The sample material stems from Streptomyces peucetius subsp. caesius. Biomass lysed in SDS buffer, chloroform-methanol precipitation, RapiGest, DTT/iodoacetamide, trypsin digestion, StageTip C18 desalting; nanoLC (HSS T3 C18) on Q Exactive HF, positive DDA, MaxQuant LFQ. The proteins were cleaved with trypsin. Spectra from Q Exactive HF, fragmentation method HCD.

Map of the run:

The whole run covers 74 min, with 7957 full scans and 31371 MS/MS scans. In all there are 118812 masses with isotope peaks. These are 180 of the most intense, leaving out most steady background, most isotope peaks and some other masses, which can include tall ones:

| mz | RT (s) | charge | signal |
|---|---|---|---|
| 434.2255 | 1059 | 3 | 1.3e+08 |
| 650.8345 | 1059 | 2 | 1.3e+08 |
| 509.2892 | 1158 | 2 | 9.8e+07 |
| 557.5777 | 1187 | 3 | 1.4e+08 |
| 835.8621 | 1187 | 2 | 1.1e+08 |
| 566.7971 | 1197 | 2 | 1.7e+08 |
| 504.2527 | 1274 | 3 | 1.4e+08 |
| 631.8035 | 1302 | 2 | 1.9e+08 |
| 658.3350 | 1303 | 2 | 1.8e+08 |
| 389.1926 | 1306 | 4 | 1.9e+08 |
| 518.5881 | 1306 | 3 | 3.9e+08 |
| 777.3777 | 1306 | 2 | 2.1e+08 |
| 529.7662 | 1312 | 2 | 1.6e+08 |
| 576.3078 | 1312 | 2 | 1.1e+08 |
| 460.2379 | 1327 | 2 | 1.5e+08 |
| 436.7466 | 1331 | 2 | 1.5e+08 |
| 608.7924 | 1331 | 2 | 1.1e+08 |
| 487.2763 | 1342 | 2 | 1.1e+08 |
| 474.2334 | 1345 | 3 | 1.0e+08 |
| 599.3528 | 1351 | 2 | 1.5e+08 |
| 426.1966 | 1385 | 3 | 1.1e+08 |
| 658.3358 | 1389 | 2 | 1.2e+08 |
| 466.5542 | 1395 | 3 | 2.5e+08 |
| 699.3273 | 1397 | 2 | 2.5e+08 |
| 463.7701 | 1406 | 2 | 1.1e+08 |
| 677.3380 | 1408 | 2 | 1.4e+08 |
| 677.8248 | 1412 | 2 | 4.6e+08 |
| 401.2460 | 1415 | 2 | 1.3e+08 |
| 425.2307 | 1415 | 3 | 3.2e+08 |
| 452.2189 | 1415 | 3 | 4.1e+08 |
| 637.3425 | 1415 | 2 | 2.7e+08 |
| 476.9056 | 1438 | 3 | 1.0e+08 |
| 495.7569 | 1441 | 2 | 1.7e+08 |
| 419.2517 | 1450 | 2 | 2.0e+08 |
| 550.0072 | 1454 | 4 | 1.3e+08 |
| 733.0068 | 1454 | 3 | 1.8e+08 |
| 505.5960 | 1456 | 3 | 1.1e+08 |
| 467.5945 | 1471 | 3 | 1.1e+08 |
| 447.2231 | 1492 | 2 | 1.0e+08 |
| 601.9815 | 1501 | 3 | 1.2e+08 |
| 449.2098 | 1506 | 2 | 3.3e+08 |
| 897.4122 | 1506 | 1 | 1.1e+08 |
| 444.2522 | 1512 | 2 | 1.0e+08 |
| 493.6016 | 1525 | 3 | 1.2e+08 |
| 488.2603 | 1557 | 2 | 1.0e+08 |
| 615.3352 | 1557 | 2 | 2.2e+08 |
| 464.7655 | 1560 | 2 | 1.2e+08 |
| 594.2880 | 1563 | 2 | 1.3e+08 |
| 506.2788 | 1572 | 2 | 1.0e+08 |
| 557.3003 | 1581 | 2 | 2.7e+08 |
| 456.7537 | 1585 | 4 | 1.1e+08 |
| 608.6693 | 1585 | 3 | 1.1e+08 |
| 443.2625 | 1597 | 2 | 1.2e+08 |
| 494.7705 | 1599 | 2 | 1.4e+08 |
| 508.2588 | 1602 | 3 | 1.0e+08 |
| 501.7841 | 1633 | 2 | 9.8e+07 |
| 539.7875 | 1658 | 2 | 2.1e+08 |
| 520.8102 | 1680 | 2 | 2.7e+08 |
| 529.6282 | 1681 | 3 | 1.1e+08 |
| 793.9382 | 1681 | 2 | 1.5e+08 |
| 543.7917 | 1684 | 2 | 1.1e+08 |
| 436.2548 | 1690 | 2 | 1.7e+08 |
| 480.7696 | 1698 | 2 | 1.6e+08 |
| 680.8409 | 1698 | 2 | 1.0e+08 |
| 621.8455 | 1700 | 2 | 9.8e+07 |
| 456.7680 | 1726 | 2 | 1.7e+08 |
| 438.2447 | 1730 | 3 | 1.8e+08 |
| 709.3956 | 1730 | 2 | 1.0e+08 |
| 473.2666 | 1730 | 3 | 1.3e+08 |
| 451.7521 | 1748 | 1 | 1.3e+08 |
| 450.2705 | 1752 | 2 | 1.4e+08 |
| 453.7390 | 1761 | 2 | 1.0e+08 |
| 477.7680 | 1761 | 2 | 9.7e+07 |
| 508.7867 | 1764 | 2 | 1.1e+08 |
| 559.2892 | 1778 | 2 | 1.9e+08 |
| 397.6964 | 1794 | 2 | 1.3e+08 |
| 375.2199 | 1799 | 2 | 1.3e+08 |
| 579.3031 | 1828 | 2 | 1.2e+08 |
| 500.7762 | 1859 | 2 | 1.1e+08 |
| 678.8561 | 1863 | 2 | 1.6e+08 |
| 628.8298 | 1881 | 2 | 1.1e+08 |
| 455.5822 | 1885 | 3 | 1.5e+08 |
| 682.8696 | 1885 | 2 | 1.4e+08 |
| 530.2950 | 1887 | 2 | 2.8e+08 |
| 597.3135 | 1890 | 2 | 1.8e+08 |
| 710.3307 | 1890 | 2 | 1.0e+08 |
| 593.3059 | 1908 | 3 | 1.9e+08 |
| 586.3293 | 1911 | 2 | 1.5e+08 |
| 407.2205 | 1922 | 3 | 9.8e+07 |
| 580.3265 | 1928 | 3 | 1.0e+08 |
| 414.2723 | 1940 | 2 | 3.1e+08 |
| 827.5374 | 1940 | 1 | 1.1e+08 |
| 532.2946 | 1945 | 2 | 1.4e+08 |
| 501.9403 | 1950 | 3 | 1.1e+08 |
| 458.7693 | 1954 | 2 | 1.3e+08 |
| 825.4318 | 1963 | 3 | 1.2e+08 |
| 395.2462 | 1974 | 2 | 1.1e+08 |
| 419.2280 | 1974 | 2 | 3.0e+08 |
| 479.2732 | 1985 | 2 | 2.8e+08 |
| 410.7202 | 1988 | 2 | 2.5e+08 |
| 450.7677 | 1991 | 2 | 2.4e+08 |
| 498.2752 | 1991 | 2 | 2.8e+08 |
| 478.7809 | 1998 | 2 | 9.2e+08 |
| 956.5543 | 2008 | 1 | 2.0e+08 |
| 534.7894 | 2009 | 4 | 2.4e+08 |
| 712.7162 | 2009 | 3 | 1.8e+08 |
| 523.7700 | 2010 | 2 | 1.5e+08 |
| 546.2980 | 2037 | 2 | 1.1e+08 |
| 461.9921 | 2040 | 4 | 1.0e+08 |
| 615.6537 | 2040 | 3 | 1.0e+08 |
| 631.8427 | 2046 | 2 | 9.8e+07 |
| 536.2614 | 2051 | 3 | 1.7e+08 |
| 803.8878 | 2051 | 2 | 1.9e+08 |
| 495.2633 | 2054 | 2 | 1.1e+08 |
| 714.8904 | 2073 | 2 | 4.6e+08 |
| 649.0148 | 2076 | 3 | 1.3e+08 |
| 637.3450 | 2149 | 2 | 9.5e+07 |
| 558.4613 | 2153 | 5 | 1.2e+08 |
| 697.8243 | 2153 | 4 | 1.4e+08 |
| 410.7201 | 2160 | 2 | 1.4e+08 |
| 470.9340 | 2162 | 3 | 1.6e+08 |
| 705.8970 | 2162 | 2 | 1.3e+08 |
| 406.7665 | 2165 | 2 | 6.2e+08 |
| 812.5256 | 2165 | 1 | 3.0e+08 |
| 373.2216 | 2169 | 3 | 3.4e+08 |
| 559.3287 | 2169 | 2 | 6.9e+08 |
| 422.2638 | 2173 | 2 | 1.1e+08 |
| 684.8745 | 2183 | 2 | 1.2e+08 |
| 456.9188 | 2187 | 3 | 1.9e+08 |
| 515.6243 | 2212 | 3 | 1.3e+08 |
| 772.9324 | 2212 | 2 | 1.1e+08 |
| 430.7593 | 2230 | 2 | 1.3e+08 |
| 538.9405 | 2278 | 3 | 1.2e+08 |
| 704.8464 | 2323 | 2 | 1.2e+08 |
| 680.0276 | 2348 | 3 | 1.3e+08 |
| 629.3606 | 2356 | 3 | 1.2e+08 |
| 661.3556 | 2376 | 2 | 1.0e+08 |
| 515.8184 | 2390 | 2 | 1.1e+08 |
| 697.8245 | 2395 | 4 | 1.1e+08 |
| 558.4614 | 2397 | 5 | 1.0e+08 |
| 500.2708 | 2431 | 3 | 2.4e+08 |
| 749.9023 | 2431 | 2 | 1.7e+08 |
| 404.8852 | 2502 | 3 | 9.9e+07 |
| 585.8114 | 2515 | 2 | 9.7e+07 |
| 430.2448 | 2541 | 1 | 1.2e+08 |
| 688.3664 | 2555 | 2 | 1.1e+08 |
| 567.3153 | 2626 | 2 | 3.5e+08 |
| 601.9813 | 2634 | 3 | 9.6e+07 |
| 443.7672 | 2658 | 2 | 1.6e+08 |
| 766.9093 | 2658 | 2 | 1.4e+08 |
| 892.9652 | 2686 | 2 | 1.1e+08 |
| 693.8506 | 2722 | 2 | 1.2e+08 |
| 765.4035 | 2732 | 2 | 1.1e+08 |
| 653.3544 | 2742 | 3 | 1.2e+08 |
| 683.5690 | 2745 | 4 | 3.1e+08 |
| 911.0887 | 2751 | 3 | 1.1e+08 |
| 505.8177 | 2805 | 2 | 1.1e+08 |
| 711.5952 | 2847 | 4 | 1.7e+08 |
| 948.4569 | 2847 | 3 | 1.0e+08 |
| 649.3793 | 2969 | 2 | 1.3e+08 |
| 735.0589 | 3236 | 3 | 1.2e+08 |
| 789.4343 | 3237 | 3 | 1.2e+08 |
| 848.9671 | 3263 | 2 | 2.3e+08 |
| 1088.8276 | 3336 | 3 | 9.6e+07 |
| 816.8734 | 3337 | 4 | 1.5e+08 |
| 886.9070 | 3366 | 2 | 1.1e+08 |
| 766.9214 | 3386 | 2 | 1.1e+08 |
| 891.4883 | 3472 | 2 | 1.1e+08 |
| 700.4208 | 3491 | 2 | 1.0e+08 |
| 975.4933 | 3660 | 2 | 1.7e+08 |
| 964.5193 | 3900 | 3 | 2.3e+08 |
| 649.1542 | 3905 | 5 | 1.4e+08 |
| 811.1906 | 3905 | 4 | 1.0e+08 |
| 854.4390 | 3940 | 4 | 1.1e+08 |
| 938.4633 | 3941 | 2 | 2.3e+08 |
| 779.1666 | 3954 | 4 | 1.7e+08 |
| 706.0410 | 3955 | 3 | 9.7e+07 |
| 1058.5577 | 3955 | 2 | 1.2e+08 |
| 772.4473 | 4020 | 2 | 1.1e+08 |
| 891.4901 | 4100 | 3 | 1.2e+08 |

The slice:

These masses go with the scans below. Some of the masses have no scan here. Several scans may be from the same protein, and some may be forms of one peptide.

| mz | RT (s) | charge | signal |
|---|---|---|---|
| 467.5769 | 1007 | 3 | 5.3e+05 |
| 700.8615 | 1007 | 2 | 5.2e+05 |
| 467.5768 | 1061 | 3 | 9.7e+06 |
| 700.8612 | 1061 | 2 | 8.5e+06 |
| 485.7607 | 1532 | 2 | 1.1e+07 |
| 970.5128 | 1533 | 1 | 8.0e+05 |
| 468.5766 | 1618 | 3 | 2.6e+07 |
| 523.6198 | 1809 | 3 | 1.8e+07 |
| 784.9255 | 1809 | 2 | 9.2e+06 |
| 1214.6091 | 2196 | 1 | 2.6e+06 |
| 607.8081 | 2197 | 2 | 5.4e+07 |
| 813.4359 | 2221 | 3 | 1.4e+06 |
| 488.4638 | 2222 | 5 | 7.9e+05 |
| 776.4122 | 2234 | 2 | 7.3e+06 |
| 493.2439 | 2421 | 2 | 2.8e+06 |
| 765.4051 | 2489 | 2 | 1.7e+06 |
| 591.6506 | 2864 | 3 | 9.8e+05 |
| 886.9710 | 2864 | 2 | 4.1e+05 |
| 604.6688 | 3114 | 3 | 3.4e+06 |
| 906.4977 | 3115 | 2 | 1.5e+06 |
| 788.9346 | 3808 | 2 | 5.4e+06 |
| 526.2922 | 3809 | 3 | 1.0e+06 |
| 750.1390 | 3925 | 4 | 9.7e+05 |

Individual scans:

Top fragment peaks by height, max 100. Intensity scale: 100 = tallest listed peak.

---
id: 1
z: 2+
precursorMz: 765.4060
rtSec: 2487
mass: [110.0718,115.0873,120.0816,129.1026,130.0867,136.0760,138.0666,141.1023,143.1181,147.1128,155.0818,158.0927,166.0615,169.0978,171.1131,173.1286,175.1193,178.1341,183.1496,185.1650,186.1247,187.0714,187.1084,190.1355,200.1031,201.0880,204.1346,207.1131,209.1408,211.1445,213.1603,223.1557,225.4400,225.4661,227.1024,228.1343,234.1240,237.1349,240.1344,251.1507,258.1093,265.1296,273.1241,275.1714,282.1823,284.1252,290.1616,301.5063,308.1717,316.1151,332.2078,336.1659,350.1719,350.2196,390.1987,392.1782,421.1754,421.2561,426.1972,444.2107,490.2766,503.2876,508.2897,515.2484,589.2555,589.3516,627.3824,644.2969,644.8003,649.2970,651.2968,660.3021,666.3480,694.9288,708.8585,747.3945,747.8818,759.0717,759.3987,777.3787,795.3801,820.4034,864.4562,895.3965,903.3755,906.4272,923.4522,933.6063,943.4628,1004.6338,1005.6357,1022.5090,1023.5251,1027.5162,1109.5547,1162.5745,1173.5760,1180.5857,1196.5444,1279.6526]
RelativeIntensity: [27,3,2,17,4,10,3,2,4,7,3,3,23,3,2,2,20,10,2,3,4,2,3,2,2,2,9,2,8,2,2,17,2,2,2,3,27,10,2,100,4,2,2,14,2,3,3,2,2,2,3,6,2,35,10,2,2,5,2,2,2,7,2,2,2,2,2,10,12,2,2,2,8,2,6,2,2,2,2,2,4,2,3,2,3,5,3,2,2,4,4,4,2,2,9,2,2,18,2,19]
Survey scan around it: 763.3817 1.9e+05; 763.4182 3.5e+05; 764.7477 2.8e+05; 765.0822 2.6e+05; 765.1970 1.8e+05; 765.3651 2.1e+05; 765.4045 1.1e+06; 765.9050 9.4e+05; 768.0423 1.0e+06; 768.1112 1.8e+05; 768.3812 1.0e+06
Possible peptides:
  LHVASVQEYIDAGK, confident, 99%
Interpreted peaks: 147.1128 (y1+), 204.1346 (y2+), 275.1714 (y3+), 390.1987 (y4+), 503.2876 (y5+), 666.3480 (y6+), 795.3801 (y7+), 923.4522 (y8+), 1022.5090 (y9+), 1109.5547 (y10+), 1180.5857 (y11+), 1279.6526 (y12+), 708.8585 (y13++), 251.1507 (b2+), 350.2196 (b3+), 421.2561 (b4+), 508.2897 (b5+), 864.4562 (b8+), 1027.5162 (b9+), 129.1026 (y1-H2O+), 130.0867 (y1-NH3+), 186.1247 (y2-H2O+), 187.1084 (y2-NH3+), 777.3787 (y7-H2O+), 906.4272 (y8-NH3+), 1162.5745 (y11-H2O+), 332.2078 (b3-H2O+), 490.2766 (b5-H2O+), 589.3516 (b6-H2O+), 223.1557 (a2+), 143.1181 (internal-VA-CO), 171.1131 (internal-VA), 187.0714 (internal-DA), 209.1408 (internal-HV-CO), 228.1343 (internal-VQ), 237.1349 (internal-HV), 258.1093 (internal-QE), 308.1717 (internal-HVA), 421.1754 (internal-QEY), 444.2107 (internal-SVQE), 110.0718 (imm H), 136.0760 (imm Y)

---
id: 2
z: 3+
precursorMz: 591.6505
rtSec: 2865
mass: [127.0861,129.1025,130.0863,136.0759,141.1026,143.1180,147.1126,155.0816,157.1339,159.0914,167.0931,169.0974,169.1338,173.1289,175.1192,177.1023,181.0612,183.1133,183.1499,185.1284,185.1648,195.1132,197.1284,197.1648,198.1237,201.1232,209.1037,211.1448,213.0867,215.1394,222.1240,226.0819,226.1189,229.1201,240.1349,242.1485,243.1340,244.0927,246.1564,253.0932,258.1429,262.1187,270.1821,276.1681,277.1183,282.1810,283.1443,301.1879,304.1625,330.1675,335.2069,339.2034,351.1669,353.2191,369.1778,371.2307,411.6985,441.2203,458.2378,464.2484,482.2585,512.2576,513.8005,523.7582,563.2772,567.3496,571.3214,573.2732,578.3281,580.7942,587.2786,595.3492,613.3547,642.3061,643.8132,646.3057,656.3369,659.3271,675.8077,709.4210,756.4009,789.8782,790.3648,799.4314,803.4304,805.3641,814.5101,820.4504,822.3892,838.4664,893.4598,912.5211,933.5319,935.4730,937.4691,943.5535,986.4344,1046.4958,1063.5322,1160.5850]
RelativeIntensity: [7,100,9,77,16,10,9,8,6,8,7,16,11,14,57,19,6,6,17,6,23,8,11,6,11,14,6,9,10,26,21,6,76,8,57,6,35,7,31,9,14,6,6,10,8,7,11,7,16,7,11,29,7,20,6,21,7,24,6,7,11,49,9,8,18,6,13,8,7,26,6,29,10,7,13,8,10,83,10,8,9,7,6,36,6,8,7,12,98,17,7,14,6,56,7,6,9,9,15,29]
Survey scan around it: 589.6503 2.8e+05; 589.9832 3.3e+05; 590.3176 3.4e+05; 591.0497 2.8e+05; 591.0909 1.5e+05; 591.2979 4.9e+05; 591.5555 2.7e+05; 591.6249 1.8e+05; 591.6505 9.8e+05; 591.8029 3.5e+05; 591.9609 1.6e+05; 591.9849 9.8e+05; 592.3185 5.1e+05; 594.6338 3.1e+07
Possible peptides:
  EKIELPQIYFAHER, confident, 99%
Interpreted peaks: 175.1192 (y1+), 304.1625 (y2+), 441.2203 (y3+), 512.2576 (y4+), 659.3271 (y5+), 330.1675 (y5++), 822.3892 (y6+), 411.6985 (y6++), 935.4730 (y7+), 1063.5322 (y8+), 1160.5850 (y9+), 580.7942 (y9++), 258.1429 (b2+), 371.2307 (b3+), 613.3547 (b5+), 838.4664 (b7+), 642.3061 (y5-NH3+), 805.3641 (y6-NH3+), 1046.4958 (y8-NH3+), 523.7582 (y8-NH3++), 240.1349 (b2-H2O+), 353.2191 (b3-H2O+), 482.2585 (b4-H2O+), 595.3492 (b5-H2O+), 820.4504 (b7-H2O+), 933.5319 (b8-H2O+), 183.1499 (internal-LP-CO), 198.1237 (internal-PQ-CO), 209.1037 (internal-AH), 211.1448 (internal-LP), 215.1394 (internal-IE-CO), 226.1189 (internal-PQ), 242.1485 (internal-QI), 243.1340 (internal-IE), 339.2034 (internal-LPQ), 136.0759 (imm Y)

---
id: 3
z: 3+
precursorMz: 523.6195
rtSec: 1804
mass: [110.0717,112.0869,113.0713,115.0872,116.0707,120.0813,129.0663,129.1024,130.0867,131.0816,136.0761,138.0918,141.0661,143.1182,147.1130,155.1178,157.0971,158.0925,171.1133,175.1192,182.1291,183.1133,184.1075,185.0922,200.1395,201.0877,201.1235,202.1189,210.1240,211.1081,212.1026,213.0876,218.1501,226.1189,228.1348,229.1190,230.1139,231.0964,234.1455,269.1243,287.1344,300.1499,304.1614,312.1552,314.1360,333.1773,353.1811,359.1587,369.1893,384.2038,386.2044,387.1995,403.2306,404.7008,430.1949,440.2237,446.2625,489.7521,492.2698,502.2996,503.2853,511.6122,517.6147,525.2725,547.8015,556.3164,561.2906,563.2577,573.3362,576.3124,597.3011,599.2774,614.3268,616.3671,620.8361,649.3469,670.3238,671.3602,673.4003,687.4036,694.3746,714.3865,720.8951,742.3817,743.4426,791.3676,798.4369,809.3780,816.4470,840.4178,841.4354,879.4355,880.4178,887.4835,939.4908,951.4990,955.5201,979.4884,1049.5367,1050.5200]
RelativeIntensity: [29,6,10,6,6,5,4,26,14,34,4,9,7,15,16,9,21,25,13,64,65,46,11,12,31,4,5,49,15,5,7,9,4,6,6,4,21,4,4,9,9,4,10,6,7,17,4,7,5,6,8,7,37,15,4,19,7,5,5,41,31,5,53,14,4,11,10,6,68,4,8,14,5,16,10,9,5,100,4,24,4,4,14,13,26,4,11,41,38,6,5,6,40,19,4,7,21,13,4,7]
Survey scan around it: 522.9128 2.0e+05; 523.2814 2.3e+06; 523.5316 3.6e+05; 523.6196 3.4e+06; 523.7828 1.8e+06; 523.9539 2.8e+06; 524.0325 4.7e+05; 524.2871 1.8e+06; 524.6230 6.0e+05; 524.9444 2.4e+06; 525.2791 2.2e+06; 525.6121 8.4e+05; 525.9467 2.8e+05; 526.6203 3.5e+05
Possible peptides:
  QVTERPDAVAVVER, confident, 99%
Interpreted peaks: 175.1192 (y1+), 304.1614 (y2+), 403.2306 (y3+), 202.1189 (y3++), 502.2996 (y4+), 573.3362 (y5+), 743.4426 (y7+), 955.5201 (y9+), 556.3164 (y10++), 620.8361 (y11++), 671.3602 (y12++), 720.8951 (y13++), 228.1348 (b2+), 614.3268 (b5+), 158.0925 (y1-NH3+), 287.1344 (y2-NH3+), 386.2044 (y3-NH3+), 841.4354 (y8-NH3+), 547.8015 (y10-NH3++), 210.1240 (b2-H2O+), 211.1081 (b2-NH3+), 312.1552 (b3-NH3+), 597.3011 (b5-NH3+), 809.3780 (b7-NH3+), 404.7008 (b7-H2O++), 879.4355 (b8-H2O+), 880.4178 (b8-NH3+), 440.2237 (b8-H2O++), 979.4884 (b9-NH3+), 489.7521 (b9-H2O++), 1049.5367 (b10-H2O+), 1050.5200 (b10-NH3+), 525.2725 (b10-H2O++), 200.1395 (a2+), 517.6147 (precursor-H2O+++), 143.1182 (internal-AV-CO), 171.1133 (internal-AV), 183.1133 (internal-VT-H2O), 185.0922 (internal-PD-CO), 201.1235 (internal-VT), 213.0876 (internal-PD), 229.1190 (internal-VE), 231.0964 (internal-TE), 369.1893 (internal-RPD), 387.1995 (internal-TER), 112.0869 (imm R-NH3)

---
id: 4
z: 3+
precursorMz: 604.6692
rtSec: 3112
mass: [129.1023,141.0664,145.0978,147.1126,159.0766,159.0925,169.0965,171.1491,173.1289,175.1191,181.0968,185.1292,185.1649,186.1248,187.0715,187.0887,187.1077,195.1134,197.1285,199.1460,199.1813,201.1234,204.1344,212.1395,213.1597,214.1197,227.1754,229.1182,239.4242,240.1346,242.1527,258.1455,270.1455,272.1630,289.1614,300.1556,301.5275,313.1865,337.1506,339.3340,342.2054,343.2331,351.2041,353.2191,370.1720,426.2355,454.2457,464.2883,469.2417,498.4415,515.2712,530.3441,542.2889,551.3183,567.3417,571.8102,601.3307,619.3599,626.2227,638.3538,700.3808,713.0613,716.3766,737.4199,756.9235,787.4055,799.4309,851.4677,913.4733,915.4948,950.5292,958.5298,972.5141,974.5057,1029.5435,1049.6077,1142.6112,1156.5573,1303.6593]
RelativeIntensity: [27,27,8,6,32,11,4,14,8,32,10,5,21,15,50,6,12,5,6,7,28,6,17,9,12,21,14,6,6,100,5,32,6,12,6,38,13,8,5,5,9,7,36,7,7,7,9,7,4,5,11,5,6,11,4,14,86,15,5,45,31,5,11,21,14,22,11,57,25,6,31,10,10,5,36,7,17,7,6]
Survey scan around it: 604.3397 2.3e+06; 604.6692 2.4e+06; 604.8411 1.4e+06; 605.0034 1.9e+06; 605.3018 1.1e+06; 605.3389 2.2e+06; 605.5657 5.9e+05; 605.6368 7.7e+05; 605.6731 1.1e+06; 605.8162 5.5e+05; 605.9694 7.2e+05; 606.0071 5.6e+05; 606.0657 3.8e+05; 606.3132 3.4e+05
Possible peptides:
  GELLGSLLGGKADPVTER, confident, 99%
Interpreted peaks: 175.1191 (y1+), 601.3307 (y5+), 915.4948 (y8+), 972.5141 (y9+), 1029.5435 (y10+), 515.2712 (y10++), 1142.6112 (y11+), 571.8102 (y11++), 700.3808 (y14++), 756.9235 (y15++), 187.0715 (b2+), 300.1556 (b3+), 159.0766 (a2+), 272.1630 (a3+), 240.1346 (internal-LGS-H2O), 258.1455 (internal-LGS)

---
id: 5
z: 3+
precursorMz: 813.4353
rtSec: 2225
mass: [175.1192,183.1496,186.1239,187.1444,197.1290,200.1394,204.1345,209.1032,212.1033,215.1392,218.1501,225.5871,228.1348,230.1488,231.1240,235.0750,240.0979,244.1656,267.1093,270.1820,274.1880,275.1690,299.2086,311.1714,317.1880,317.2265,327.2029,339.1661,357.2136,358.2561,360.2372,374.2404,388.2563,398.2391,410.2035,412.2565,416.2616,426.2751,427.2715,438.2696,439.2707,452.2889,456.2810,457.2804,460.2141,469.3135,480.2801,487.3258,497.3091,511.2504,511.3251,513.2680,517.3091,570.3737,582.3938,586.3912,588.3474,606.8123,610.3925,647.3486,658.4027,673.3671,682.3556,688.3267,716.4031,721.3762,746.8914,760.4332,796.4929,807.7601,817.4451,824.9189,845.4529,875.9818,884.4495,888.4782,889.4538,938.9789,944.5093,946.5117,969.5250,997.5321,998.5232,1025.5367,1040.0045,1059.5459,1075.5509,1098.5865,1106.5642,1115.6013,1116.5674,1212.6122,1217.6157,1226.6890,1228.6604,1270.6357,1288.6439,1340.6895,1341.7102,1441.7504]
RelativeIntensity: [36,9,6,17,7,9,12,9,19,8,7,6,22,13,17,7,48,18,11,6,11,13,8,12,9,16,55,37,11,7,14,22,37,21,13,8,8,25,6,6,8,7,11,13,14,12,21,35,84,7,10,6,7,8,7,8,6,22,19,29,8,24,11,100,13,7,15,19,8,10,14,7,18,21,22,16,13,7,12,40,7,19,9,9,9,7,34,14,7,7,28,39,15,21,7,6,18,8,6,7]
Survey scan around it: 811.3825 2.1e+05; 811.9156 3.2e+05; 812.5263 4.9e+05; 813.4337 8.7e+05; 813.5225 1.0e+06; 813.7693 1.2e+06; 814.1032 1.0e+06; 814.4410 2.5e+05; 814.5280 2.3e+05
Possible peptides:
  KVSATIAVKDVDDAHATLNDVGAK, probable, 90%
Interpreted peaks: 218.1501 (y2+), 275.1690 (y3+), 374.2404 (y4+), 716.4031 (y7+), 817.4451 (y8+), 888.4782 (y9+), 1025.5367 (y10+), 513.2680 (y10++), 884.4495 (y17++), 200.1394 (y2-H2O+), 357.2136 (y4-NH3+), 327.2029 (b7-H2O++), 807.7601 (precursor-NH3+++)

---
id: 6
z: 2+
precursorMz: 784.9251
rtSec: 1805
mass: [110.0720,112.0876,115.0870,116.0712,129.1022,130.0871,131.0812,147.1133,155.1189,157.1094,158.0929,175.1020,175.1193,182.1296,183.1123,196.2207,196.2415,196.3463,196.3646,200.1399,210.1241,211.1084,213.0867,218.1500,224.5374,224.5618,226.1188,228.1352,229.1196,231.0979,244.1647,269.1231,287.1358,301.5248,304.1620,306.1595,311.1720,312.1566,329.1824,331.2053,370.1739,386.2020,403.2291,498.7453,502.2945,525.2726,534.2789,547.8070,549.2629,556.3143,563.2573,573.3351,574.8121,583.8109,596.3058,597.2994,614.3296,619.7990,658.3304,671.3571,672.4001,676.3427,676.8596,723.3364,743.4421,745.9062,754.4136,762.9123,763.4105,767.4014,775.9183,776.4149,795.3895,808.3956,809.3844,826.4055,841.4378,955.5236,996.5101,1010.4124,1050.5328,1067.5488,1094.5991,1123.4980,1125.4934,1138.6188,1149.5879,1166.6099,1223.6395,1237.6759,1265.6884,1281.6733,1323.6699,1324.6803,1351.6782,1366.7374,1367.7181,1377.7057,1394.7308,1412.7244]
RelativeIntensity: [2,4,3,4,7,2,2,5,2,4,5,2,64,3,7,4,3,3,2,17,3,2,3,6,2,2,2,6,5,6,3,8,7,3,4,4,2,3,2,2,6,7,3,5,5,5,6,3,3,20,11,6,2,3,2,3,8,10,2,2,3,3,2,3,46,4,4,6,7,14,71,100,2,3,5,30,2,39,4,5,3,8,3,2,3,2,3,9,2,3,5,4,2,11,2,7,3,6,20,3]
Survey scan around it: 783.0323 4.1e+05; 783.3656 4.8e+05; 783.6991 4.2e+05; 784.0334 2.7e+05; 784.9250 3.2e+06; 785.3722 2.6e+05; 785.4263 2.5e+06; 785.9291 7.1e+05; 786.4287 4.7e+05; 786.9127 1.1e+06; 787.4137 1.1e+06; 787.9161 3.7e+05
The same neutral mass as scan 3, in a different charge state and at about the same time. Shared peaks include that scan's y2+, y3+, y4+, y5+, y7+, y9+, y10++ and y12++.
Possible peptides:
  QVTERPDAVAVVER, confident, 99%
Interpreted peaks: 175.1193 (y1+), 304.1620 (y2+), 403.2291 (y3+), 502.2945 (y4+), 573.3351 (y5+), 672.4001 (y6+), 743.4421 (y7+), 955.5236 (y9+), 556.3143 (y10++), 671.3571 (y12++), 228.1352 (b2+), 329.1824 (b3+), 614.3296 (b5+), 826.4055 (b7+), 996.5101 (b9+), 1067.5488 (b10+), 534.2789 (b10++), 1166.6099 (b11+), 583.8109 (b11++), 1265.6884 (b12+), 1394.7308 (b13+), 157.1094 (y1-H2O+), 158.0929 (y1-NH3+), 287.1358 (y2-NH3+), 386.2020 (y3-NH3+), 841.4378 (y8-NH3+), 1094.5991 (y10-NH3+), 547.8070 (y10-NH3++), 1223.6395 (y11-NH3+), 1324.6803 (y12-NH3+), 210.1241 (b2-H2O+), 211.1084 (b2-NH3+), 311.1720 (b3-H2O+), 312.1566 (b3-NH3+), 597.2994 (b5-NH3+), 808.3956 (b7-H2O+), 809.3844 (b7-NH3+), 1050.5328 (b10-NH3+), 525.2726 (b10-H2O++), 1149.5879 (b11-NH3+), 574.8121 (b11-H2O++), 1377.7057 (b13-NH3+), 200.1399 (a2+), 1138.6188 (a11+), 1366.7374 (a13+), 775.9183 (precursor-H2O++), 776.4149 (precursor-NH3++), 213.0867 (internal-PD), 229.1196 (internal-VE), 231.0979 (internal-TE), 112.0876 (imm R-NH3)

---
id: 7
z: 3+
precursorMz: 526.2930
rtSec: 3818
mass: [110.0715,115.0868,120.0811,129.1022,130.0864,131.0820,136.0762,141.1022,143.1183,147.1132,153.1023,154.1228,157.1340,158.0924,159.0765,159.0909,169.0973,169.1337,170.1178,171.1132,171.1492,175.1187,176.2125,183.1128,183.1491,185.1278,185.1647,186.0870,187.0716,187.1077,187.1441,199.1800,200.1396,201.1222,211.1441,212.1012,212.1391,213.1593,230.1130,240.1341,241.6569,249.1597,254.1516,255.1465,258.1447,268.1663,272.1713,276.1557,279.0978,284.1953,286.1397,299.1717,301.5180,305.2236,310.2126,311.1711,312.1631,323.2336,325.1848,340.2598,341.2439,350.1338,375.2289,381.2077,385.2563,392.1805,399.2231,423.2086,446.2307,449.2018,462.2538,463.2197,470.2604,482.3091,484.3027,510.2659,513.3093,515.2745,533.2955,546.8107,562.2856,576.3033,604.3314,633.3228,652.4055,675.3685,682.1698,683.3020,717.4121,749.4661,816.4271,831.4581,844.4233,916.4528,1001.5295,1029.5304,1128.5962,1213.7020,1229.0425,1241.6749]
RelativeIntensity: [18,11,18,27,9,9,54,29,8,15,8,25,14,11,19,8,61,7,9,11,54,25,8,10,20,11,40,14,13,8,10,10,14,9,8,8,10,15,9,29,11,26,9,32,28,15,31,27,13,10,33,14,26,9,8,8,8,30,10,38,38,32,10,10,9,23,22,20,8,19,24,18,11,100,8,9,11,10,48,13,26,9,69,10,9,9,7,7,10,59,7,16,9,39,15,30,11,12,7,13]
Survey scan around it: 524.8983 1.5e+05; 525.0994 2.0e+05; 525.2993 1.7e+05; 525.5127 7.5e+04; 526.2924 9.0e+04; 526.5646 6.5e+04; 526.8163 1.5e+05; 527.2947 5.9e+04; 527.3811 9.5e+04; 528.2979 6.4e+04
Possible peptides:
  IYDAVLANLAASVEK, confident, 99%
Interpreted peaks: 147.1132 (y1+), 276.1557 (y2+), 375.2289 (y3+), 462.2538 (y4+), 533.2955 (y5+), 604.3314 (y6+), 717.4121 (y7+), 831.4581 (y8+), 392.1805 (b3+), 463.2197 (b4+), 562.2856 (b5+), 675.3685 (b6+), 129.1022 (y1-H2O+), 130.0864 (y1-NH3+), 258.1447 (y2-H2O+), 515.2745 (y5-H2O+), 249.1597 (a2+), 212.1012 (internal-AAS-H2O), 230.1130 (internal-AAS), 284.1953 (internal-AVL), 286.1397 (internal-DAV), 299.1717 (internal-LAN), 350.1338 (internal-YDA), 399.2231 (internal-DAVL), 449.2018 (internal-YDAV), 136.0762 (imm Y)

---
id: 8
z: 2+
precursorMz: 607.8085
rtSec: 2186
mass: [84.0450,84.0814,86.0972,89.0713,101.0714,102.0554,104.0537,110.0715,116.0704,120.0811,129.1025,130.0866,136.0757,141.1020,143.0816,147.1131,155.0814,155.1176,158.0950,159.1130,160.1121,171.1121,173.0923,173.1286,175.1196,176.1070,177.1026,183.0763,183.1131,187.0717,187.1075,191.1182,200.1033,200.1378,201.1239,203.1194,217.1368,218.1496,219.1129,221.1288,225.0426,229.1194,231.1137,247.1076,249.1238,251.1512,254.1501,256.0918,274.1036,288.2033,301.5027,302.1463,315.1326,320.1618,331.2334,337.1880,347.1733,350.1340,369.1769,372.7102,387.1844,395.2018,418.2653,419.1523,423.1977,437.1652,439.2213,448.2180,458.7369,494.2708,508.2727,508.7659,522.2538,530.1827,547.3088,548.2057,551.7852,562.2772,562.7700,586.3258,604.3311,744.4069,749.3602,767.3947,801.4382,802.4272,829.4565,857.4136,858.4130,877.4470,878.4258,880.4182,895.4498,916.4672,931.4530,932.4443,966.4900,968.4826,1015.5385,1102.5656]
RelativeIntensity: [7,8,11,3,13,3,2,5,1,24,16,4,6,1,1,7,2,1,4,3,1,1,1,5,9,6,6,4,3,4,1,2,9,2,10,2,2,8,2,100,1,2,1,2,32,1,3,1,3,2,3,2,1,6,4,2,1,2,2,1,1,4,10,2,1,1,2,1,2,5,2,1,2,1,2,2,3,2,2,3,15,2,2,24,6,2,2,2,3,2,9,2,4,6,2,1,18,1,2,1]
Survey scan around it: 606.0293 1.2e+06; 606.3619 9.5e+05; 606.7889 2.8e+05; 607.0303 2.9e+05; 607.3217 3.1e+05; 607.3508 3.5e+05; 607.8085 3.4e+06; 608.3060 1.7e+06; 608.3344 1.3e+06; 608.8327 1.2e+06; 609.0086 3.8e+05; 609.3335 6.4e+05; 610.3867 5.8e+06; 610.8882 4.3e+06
Possible peptides:
  TFAQYGESLAK, confident, 99%
Interpreted peaks: 147.1131 (y1+), 218.1496 (y2+), 331.2334 (y3+), 418.2653 (y4+), 547.3088 (y5+), 604.3311 (y6+), 767.3947 (y7+), 895.4498 (y8+), 966.4900 (y9+), 249.1238 (b2+), 320.1618 (b3+), 448.2180 (b4+), 129.1025 (y1-H2O+), 130.0866 (y1-NH3+), 200.1378 (y2-H2O+), 201.1239 (y2-NH3+), 586.3258 (y6-H2O+), 877.4470 (y8-H2O+), 878.4258 (y8-NH3+), 439.2213 (y8-H2O++), 231.1137 (b2-H2O+), 302.1463 (b3-H2O+), 221.1288 (a2+), 187.0717 (internal-GE), 191.1182 (internal-FA-CO), 200.1033 (internal-AQ), 219.1129 (internal-FA), 256.0918 (internal-GES-H2O), 274.1036 (internal-GES), 347.1733 (internal-FAQ), 350.1340 (internal-YGE), 387.1844 (internal-GESL), 437.1652 (internal-YGES), 84.0450 (imm E-H2O), 84.0814 (imm K-NH3), 86.0972 (imm L/I), 101.0714 (imm Q), 102.0554 (imm E), 120.0811 (imm F), 136.0757 (imm Y)

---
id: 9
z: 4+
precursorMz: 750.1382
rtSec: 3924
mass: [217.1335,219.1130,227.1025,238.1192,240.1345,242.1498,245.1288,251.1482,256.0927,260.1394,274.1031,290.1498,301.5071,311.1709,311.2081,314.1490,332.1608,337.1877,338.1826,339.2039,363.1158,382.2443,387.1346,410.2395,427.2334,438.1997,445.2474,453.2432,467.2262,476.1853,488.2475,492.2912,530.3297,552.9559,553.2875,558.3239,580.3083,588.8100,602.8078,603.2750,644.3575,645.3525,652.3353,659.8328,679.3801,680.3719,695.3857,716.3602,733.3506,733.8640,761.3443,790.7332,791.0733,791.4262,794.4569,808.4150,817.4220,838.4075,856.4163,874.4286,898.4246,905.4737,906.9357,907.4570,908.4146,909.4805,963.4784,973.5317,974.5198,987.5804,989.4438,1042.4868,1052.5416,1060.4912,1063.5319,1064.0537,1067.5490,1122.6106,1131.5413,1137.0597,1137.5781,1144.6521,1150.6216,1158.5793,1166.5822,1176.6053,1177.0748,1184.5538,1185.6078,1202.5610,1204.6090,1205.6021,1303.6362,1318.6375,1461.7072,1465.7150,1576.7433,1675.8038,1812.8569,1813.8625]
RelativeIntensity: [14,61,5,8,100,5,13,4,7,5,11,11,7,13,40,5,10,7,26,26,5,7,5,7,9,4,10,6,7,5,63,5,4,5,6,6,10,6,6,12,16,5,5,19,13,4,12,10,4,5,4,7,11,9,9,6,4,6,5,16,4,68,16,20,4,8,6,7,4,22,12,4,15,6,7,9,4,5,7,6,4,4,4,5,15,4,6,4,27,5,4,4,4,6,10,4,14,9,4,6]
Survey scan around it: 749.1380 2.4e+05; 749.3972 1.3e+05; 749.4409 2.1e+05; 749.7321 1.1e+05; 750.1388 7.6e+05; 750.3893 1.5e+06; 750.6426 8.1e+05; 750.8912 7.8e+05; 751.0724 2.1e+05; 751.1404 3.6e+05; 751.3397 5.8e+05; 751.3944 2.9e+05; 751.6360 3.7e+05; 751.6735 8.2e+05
Possible peptides:
  AFAPAAVPFSLLHVDTGHNFPEVLEYR, confident, 99%
Interpreted peaks: 338.1826 (y2+), 467.2262 (y3+), 580.3083 (y4+), 679.3801 (y5+), 808.4150 (y6+), 905.4737 (y7+), 453.2432 (y7++), 1052.5416 (y8+), 1166.5822 (y9+), 1303.6362 (y10+), 652.3353 (y10++), 1461.7072 (y12+), 1576.7433 (y13+), 1675.8038 (y14+), 838.4075 (y14++), 1812.8569 (y15+), 906.9357 (y15++), 963.4784 (y16++), 1063.5319 (y18++), 1137.0597 (y19++), 1185.6078 (y20++), 790.7332 (y20+++), 219.1130 (b2+), 290.1498 (b3+), 898.4246 (y15-NH3++), 1176.6053 (y20-H2O++), 1177.0748 (y20-NH3++), 240.1345 (internal-APA), 242.1498 (internal-AAV), 256.0927 (internal-DTG-H2O), 274.1031 (internal-DTG), 311.1709 (internal-APAA), 314.1490 (internal-PFS-H2O), 332.1608 (internal-PFS), 339.2039 (internal-PAAV), 445.2474 (internal-PFSL), 695.3857 (internal-PFSLLH), 791.0733 (y20+++ isotope), 1813.8625 (y15+ isotope)

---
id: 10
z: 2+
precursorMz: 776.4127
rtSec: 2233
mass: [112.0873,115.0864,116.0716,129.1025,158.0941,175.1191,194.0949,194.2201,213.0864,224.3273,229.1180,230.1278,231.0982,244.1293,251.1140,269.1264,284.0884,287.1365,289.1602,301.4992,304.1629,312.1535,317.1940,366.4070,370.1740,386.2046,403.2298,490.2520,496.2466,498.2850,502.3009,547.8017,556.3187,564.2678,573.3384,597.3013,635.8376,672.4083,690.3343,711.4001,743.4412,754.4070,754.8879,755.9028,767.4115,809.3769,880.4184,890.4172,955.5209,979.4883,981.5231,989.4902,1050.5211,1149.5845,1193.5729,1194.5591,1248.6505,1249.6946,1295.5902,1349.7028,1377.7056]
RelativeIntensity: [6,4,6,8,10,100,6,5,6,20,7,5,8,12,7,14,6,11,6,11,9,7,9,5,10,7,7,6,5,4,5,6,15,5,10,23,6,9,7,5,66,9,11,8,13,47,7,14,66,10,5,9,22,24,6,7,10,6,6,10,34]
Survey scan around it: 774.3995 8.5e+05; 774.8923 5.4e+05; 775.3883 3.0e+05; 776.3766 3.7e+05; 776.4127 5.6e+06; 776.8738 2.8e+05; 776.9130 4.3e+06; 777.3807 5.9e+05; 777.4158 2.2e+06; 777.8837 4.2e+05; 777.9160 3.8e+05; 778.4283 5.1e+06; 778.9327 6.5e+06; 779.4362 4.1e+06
Compared with scan 6, this peptide measures about 17.02 Da lighter. The peaks in common include scan 6's y2+, y3+, y4+, y5+, y6+, y7+, y9+ and y10++. Shifted by that mass: that scan's b3+ to 312.1535, b5+ to 597.3013, b7+ to 809.3769, b9+ to 979.4883, b10+ to 1050.5211.
Possible peptides:
  (pyro)-QVTERPDAVAVVER, confident, 99%
Interpreted peaks: 175.1191 (y1+), 304.1629 (y2+), 403.2298 (y3+), 502.3009 (y4+), 573.3384 (y5+), 672.4083 (y6+), 743.4412 (y7+), 955.5209 (y9+), 556.3187 (y10++), 312.1535 (b3+), 597.3013 (b5+), 809.3769 (b7+), 880.4184 (b8+), 979.4883 (b9+), 490.2520 (b9++), 1050.5211 (b10+), 1149.5845 (b11+), 1248.6505 (b12+), 1377.7056 (b13+), 158.0941 (y1-NH3+), 287.1365 (y2-NH3+), 386.2046 (y3-NH3+), 547.8017 (y10-NH3++), 1349.7028 (a13+), 767.4115 (precursor-H2O++), 213.0864 (internal-PD), 229.1180 (internal-VE), 231.0982 (internal-TE), 112.0873 (imm R-NH3)

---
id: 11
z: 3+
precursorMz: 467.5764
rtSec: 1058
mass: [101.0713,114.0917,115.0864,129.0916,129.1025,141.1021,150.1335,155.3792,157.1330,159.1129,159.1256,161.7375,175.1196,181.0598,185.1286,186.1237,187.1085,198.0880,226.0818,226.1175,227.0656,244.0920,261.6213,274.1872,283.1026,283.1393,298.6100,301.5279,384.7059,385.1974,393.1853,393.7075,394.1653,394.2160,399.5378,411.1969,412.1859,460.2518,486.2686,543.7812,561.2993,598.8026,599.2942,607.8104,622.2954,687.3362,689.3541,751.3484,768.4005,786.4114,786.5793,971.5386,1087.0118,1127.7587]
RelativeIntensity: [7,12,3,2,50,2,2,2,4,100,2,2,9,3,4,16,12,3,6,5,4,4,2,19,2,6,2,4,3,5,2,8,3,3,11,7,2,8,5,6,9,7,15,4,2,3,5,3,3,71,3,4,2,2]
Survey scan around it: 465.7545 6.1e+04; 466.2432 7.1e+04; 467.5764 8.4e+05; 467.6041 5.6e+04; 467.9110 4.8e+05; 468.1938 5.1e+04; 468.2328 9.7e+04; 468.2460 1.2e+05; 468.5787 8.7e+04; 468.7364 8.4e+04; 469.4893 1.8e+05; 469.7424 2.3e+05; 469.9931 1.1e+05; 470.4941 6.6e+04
Possible peptides:
  SVQDGKPQTGEVR, confident, 99%
Interpreted peaks: 175.1196 (y1+), 274.1872 (y2+), 460.2518 (y4+), 561.2993 (y5+), 689.3541 (y6+), 786.4114 (y7+), 393.7075 (y7++), 971.5386 (y9+), 486.2686 (y9++), 543.7812 (y10++), 607.8104 (y11++), 187.1085 (b2+), 768.4005 (y7-H2O+), 384.7059 (y7-H2O++), 385.1974 (y7-NH3++), 598.8026 (y11-H2O++), 599.2942 (y11-NH3++), 412.1859 (b4-H2O+), 159.1129 (a2+), 186.1237 (internal-GK), 226.1175 (internal-PQ), 244.0920 (internal-QD), 101.0713 (imm Q)

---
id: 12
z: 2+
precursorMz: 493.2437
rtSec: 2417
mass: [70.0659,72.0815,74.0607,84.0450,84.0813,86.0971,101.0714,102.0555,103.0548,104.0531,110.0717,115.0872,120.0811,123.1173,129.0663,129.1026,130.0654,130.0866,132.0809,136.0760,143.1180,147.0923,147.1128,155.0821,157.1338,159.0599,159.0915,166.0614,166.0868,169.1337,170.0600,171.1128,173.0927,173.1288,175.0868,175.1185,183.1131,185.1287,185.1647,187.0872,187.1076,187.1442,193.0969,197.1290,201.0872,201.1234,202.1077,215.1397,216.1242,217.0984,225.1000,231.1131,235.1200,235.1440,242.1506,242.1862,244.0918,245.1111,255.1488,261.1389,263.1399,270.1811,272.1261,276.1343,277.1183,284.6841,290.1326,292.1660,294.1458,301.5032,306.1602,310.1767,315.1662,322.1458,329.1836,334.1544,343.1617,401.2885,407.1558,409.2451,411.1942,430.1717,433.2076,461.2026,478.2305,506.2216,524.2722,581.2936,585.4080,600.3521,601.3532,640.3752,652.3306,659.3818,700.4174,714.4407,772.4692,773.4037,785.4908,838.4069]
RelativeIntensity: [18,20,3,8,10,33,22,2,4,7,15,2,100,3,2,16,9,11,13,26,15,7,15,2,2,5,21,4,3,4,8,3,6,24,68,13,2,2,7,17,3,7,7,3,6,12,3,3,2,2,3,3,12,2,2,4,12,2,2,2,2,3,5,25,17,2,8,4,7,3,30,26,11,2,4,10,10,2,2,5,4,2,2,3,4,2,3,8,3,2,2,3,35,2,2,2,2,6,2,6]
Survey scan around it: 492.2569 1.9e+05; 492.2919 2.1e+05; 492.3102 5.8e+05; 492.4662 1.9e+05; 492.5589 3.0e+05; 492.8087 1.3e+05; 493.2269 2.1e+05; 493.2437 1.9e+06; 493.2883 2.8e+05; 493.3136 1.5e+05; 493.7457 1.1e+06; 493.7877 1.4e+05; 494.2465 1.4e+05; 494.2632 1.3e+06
Possible peptides:
  FWAGDVYK, confident, 99%
Interpreted peaks: 147.1128 (y1+), 310.1767 (y2+), 409.2451 (y3+), 524.2722 (y4+), 581.2936 (y5+), 652.3306 (y6+), 838.4069 (y7+), 334.1544 (b2+), 129.1026 (y1-H2O+), 130.0866 (y1-NH3+), 292.1660 (y2-H2O+), 411.1942 (y7-NH3++), 306.1602 (a2+), 244.0918 (internal-AGD), 272.1261 (internal-GDV), 343.1617 (internal-AGDV), 430.1717 (internal-WAGD), 72.0815 (imm V), 84.0813 (imm K-NH3), 120.0811 (imm F), 136.0760 (imm Y), 159.0915 (imm W)

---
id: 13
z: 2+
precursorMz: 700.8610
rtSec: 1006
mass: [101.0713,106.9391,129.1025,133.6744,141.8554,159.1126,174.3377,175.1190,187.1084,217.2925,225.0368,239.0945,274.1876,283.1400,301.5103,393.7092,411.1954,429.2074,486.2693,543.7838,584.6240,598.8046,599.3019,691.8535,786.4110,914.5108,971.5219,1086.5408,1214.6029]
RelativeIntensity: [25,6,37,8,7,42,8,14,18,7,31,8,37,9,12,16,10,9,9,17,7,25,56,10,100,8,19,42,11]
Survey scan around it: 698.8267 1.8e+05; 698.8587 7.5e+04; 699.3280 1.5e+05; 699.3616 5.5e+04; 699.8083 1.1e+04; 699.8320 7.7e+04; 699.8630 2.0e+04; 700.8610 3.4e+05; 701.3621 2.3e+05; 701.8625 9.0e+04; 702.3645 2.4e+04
The same neutral mass as scan 11, at another charge. The peaks in common include scan 11's b2+, y1+, y2+, y7+, y7++, y9+, y9++ and y10++.
Possible peptides:
  SVQDGKPQTGEVR, confident, 99%
Interpreted peaks: 175.1190 (y1+), 274.1876 (y2+), 786.4110 (y7+), 393.7092 (y7++), 914.5108 (y8+), 971.5219 (y9+), 486.2693 (y9++), 1086.5408 (y10+), 543.7838 (y10++), 1214.6029 (y11+), 187.1084 (b2+), 598.8046 (y11-H2O++), 599.3019 (y11-NH3++), 159.1126 (a2+), 691.8535 (precursor-H2O++), 429.2074 (internal-QDGK), 101.0713 (imm Q)

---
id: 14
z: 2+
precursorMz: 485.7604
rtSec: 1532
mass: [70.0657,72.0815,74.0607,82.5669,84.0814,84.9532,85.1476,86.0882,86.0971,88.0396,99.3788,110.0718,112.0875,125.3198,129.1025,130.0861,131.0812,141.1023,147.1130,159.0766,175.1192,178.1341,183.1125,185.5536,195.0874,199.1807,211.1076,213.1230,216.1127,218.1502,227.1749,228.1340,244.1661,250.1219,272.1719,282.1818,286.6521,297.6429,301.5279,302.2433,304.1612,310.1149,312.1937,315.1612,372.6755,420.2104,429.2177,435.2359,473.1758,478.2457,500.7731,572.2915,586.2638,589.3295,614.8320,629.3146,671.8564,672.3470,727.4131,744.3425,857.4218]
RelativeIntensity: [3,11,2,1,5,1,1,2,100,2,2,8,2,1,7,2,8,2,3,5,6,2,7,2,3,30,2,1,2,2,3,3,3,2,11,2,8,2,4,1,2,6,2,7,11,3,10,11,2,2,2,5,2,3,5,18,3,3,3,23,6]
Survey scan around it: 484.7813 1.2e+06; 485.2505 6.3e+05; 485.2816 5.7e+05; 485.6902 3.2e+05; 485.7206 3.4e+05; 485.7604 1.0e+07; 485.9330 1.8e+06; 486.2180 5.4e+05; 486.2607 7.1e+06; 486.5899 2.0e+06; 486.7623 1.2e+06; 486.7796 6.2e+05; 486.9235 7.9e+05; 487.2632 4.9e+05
Possible peptides:
  ILDGHYPR, confident, 99%
Interpreted peaks: 175.1192 (y1+), 272.1719 (y2+), 435.2359 (y3+), 572.2915 (y4+), 286.6521 (y4++), 629.3146 (y5+), 315.1612 (y5++), 744.3425 (y6+), 372.6755 (y6++), 857.4218 (y7+), 429.2177 (y7++), 227.1749 (b2+), 420.2104 (y7-H2O++), 199.1807 (a2+), 195.0874 (internal-GH), 310.1149 (internal-DGH), 473.1758 (internal-DGHY), 70.0657 (imm P), 86.0971 (imm L/I), 88.0396 (imm D), 110.0718 (imm H), 112.0875 (imm R-NH3)

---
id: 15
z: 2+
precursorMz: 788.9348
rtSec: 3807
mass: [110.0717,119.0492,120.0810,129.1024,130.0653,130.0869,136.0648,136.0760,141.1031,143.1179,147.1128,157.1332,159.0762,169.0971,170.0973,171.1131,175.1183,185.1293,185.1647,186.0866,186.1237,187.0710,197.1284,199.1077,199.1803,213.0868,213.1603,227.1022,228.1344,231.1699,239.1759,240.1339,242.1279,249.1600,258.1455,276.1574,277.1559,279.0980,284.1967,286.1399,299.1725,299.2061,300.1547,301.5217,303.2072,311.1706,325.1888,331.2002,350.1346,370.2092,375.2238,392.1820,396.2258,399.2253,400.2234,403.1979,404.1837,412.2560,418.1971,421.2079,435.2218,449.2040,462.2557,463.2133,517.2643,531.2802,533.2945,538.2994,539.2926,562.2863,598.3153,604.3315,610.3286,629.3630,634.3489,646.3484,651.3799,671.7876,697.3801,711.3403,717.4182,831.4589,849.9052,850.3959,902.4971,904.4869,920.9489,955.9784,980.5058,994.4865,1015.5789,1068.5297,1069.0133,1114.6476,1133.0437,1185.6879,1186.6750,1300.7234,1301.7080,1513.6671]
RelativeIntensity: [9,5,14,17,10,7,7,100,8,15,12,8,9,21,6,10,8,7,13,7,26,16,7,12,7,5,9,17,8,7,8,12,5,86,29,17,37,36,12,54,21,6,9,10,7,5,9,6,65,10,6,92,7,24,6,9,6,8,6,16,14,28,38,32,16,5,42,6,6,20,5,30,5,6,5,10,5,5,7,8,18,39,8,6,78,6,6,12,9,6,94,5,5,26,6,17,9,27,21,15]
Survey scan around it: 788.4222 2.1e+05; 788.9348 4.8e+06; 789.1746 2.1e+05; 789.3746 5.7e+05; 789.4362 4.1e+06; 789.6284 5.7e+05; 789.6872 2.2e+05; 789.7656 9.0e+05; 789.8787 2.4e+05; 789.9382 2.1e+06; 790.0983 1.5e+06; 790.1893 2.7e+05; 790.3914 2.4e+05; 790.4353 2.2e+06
The same neutral mass as scan 7, in a different charge state and at about the same time. Recurring here: scan 7's y1+, y2+, y3+, y4+, y5+, y6+, y7+ and y8+.
Possible peptides:
  IYDAVLANLAASVEK, confident, 99%
Interpreted peaks: 147.1128 (y1+), 276.1574 (y2+), 375.2238 (y3+), 462.2557 (y4+), 533.2945 (y5+), 604.3315 (y6+), 717.4182 (y7+), 831.4589 (y8+), 902.4971 (y9+), 1015.5789 (y10+), 1114.6476 (y11+), 1185.6879 (y12+), 1300.7234 (y13+), 277.1559 (b2+), 392.1820 (b3+), 463.2133 (b4+), 562.2863 (b5+), 1301.7080 (b13+), 129.1024 (y1-H2O+), 130.0869 (y1-NH3+), 258.1455 (y2-H2O+), 249.1600 (a2+), 435.2218 (a4+), 143.1179 (internal-AV-CO), 157.1332 (internal-LA-CO), 159.0762 (internal-AS), 171.1131 (internal-AV), 185.1293 (internal-LA), 185.1647 (internal-VL-CO), 186.0866 (internal-AN), 187.0710 (internal-DA), 213.1603 (internal-VL), 228.1344 (internal-NL), 279.0980 (internal-YD), 284.1967 (internal-AVL), 286.1399 (internal-DAV), 299.1725 (internal-LAN), 350.1346 (internal-YDA), 370.2092 (internal-ANLA), 399.2253 (internal-DAVL), 412.2560 (internal-LANL), 449.2040 (internal-YDAV), 136.0760 (imm Y)

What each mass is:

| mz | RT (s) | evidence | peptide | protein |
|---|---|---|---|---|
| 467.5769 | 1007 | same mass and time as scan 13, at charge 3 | SVQDGKPQTGEVR | - |
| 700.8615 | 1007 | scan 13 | SVQDGKPQTGEVR | - |
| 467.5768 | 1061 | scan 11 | SVQDGKPQTGEVR | - |
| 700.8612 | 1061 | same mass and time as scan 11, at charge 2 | SVQDGKPQTGEVR | - |
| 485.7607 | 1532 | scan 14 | ILDGHYPR | - |
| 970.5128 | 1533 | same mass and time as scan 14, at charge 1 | ILDGHYPR | - |
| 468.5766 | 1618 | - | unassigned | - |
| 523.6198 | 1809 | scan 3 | QVTERPDAVAVVER | - |
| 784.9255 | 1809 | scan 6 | QVTERPDAVAVVER | - |
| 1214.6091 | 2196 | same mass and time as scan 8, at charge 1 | TFAQYGESLAK | - |
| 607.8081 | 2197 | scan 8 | TFAQYGESLAK | - |
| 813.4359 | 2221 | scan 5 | KVSATIAVKDVDDAHATLNDVGAK | - |
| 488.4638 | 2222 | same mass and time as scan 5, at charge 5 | KVSATIAVKDVDDAHATLNDVGAK | - |
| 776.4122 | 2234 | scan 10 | (pyro)-QVTERPDAVAVVER | - |
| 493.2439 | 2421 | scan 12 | FWAGDVYK | - |
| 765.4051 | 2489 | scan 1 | LHVASVQEYIDAGK | cysD |
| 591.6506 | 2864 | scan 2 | EKIELPQIYFAHER | cysD |
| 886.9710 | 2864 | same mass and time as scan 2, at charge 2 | EKIELPQIYFAHER | cysD |
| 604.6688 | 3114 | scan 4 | GELLGSLLGGKADPVTER | - |
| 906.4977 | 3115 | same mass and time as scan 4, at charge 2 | GELLGSLLGGKADPVTER | - |
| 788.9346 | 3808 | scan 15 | IYDAVLANLAASVEK | - |
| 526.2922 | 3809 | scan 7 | IYDAVLANLAASVEK | - |
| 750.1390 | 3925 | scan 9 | AFAPAAVPFSLLHVDTGHNFPEVLEYR | cysD |

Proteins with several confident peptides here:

- Scans 1, 2 and 9: 3 peptides of Sulfate adenylyltransferase subunit 2 (cysD, A0ABY6IH13). These scans cover residues 62-88, 99-112 and 211-224 of its 312 residues.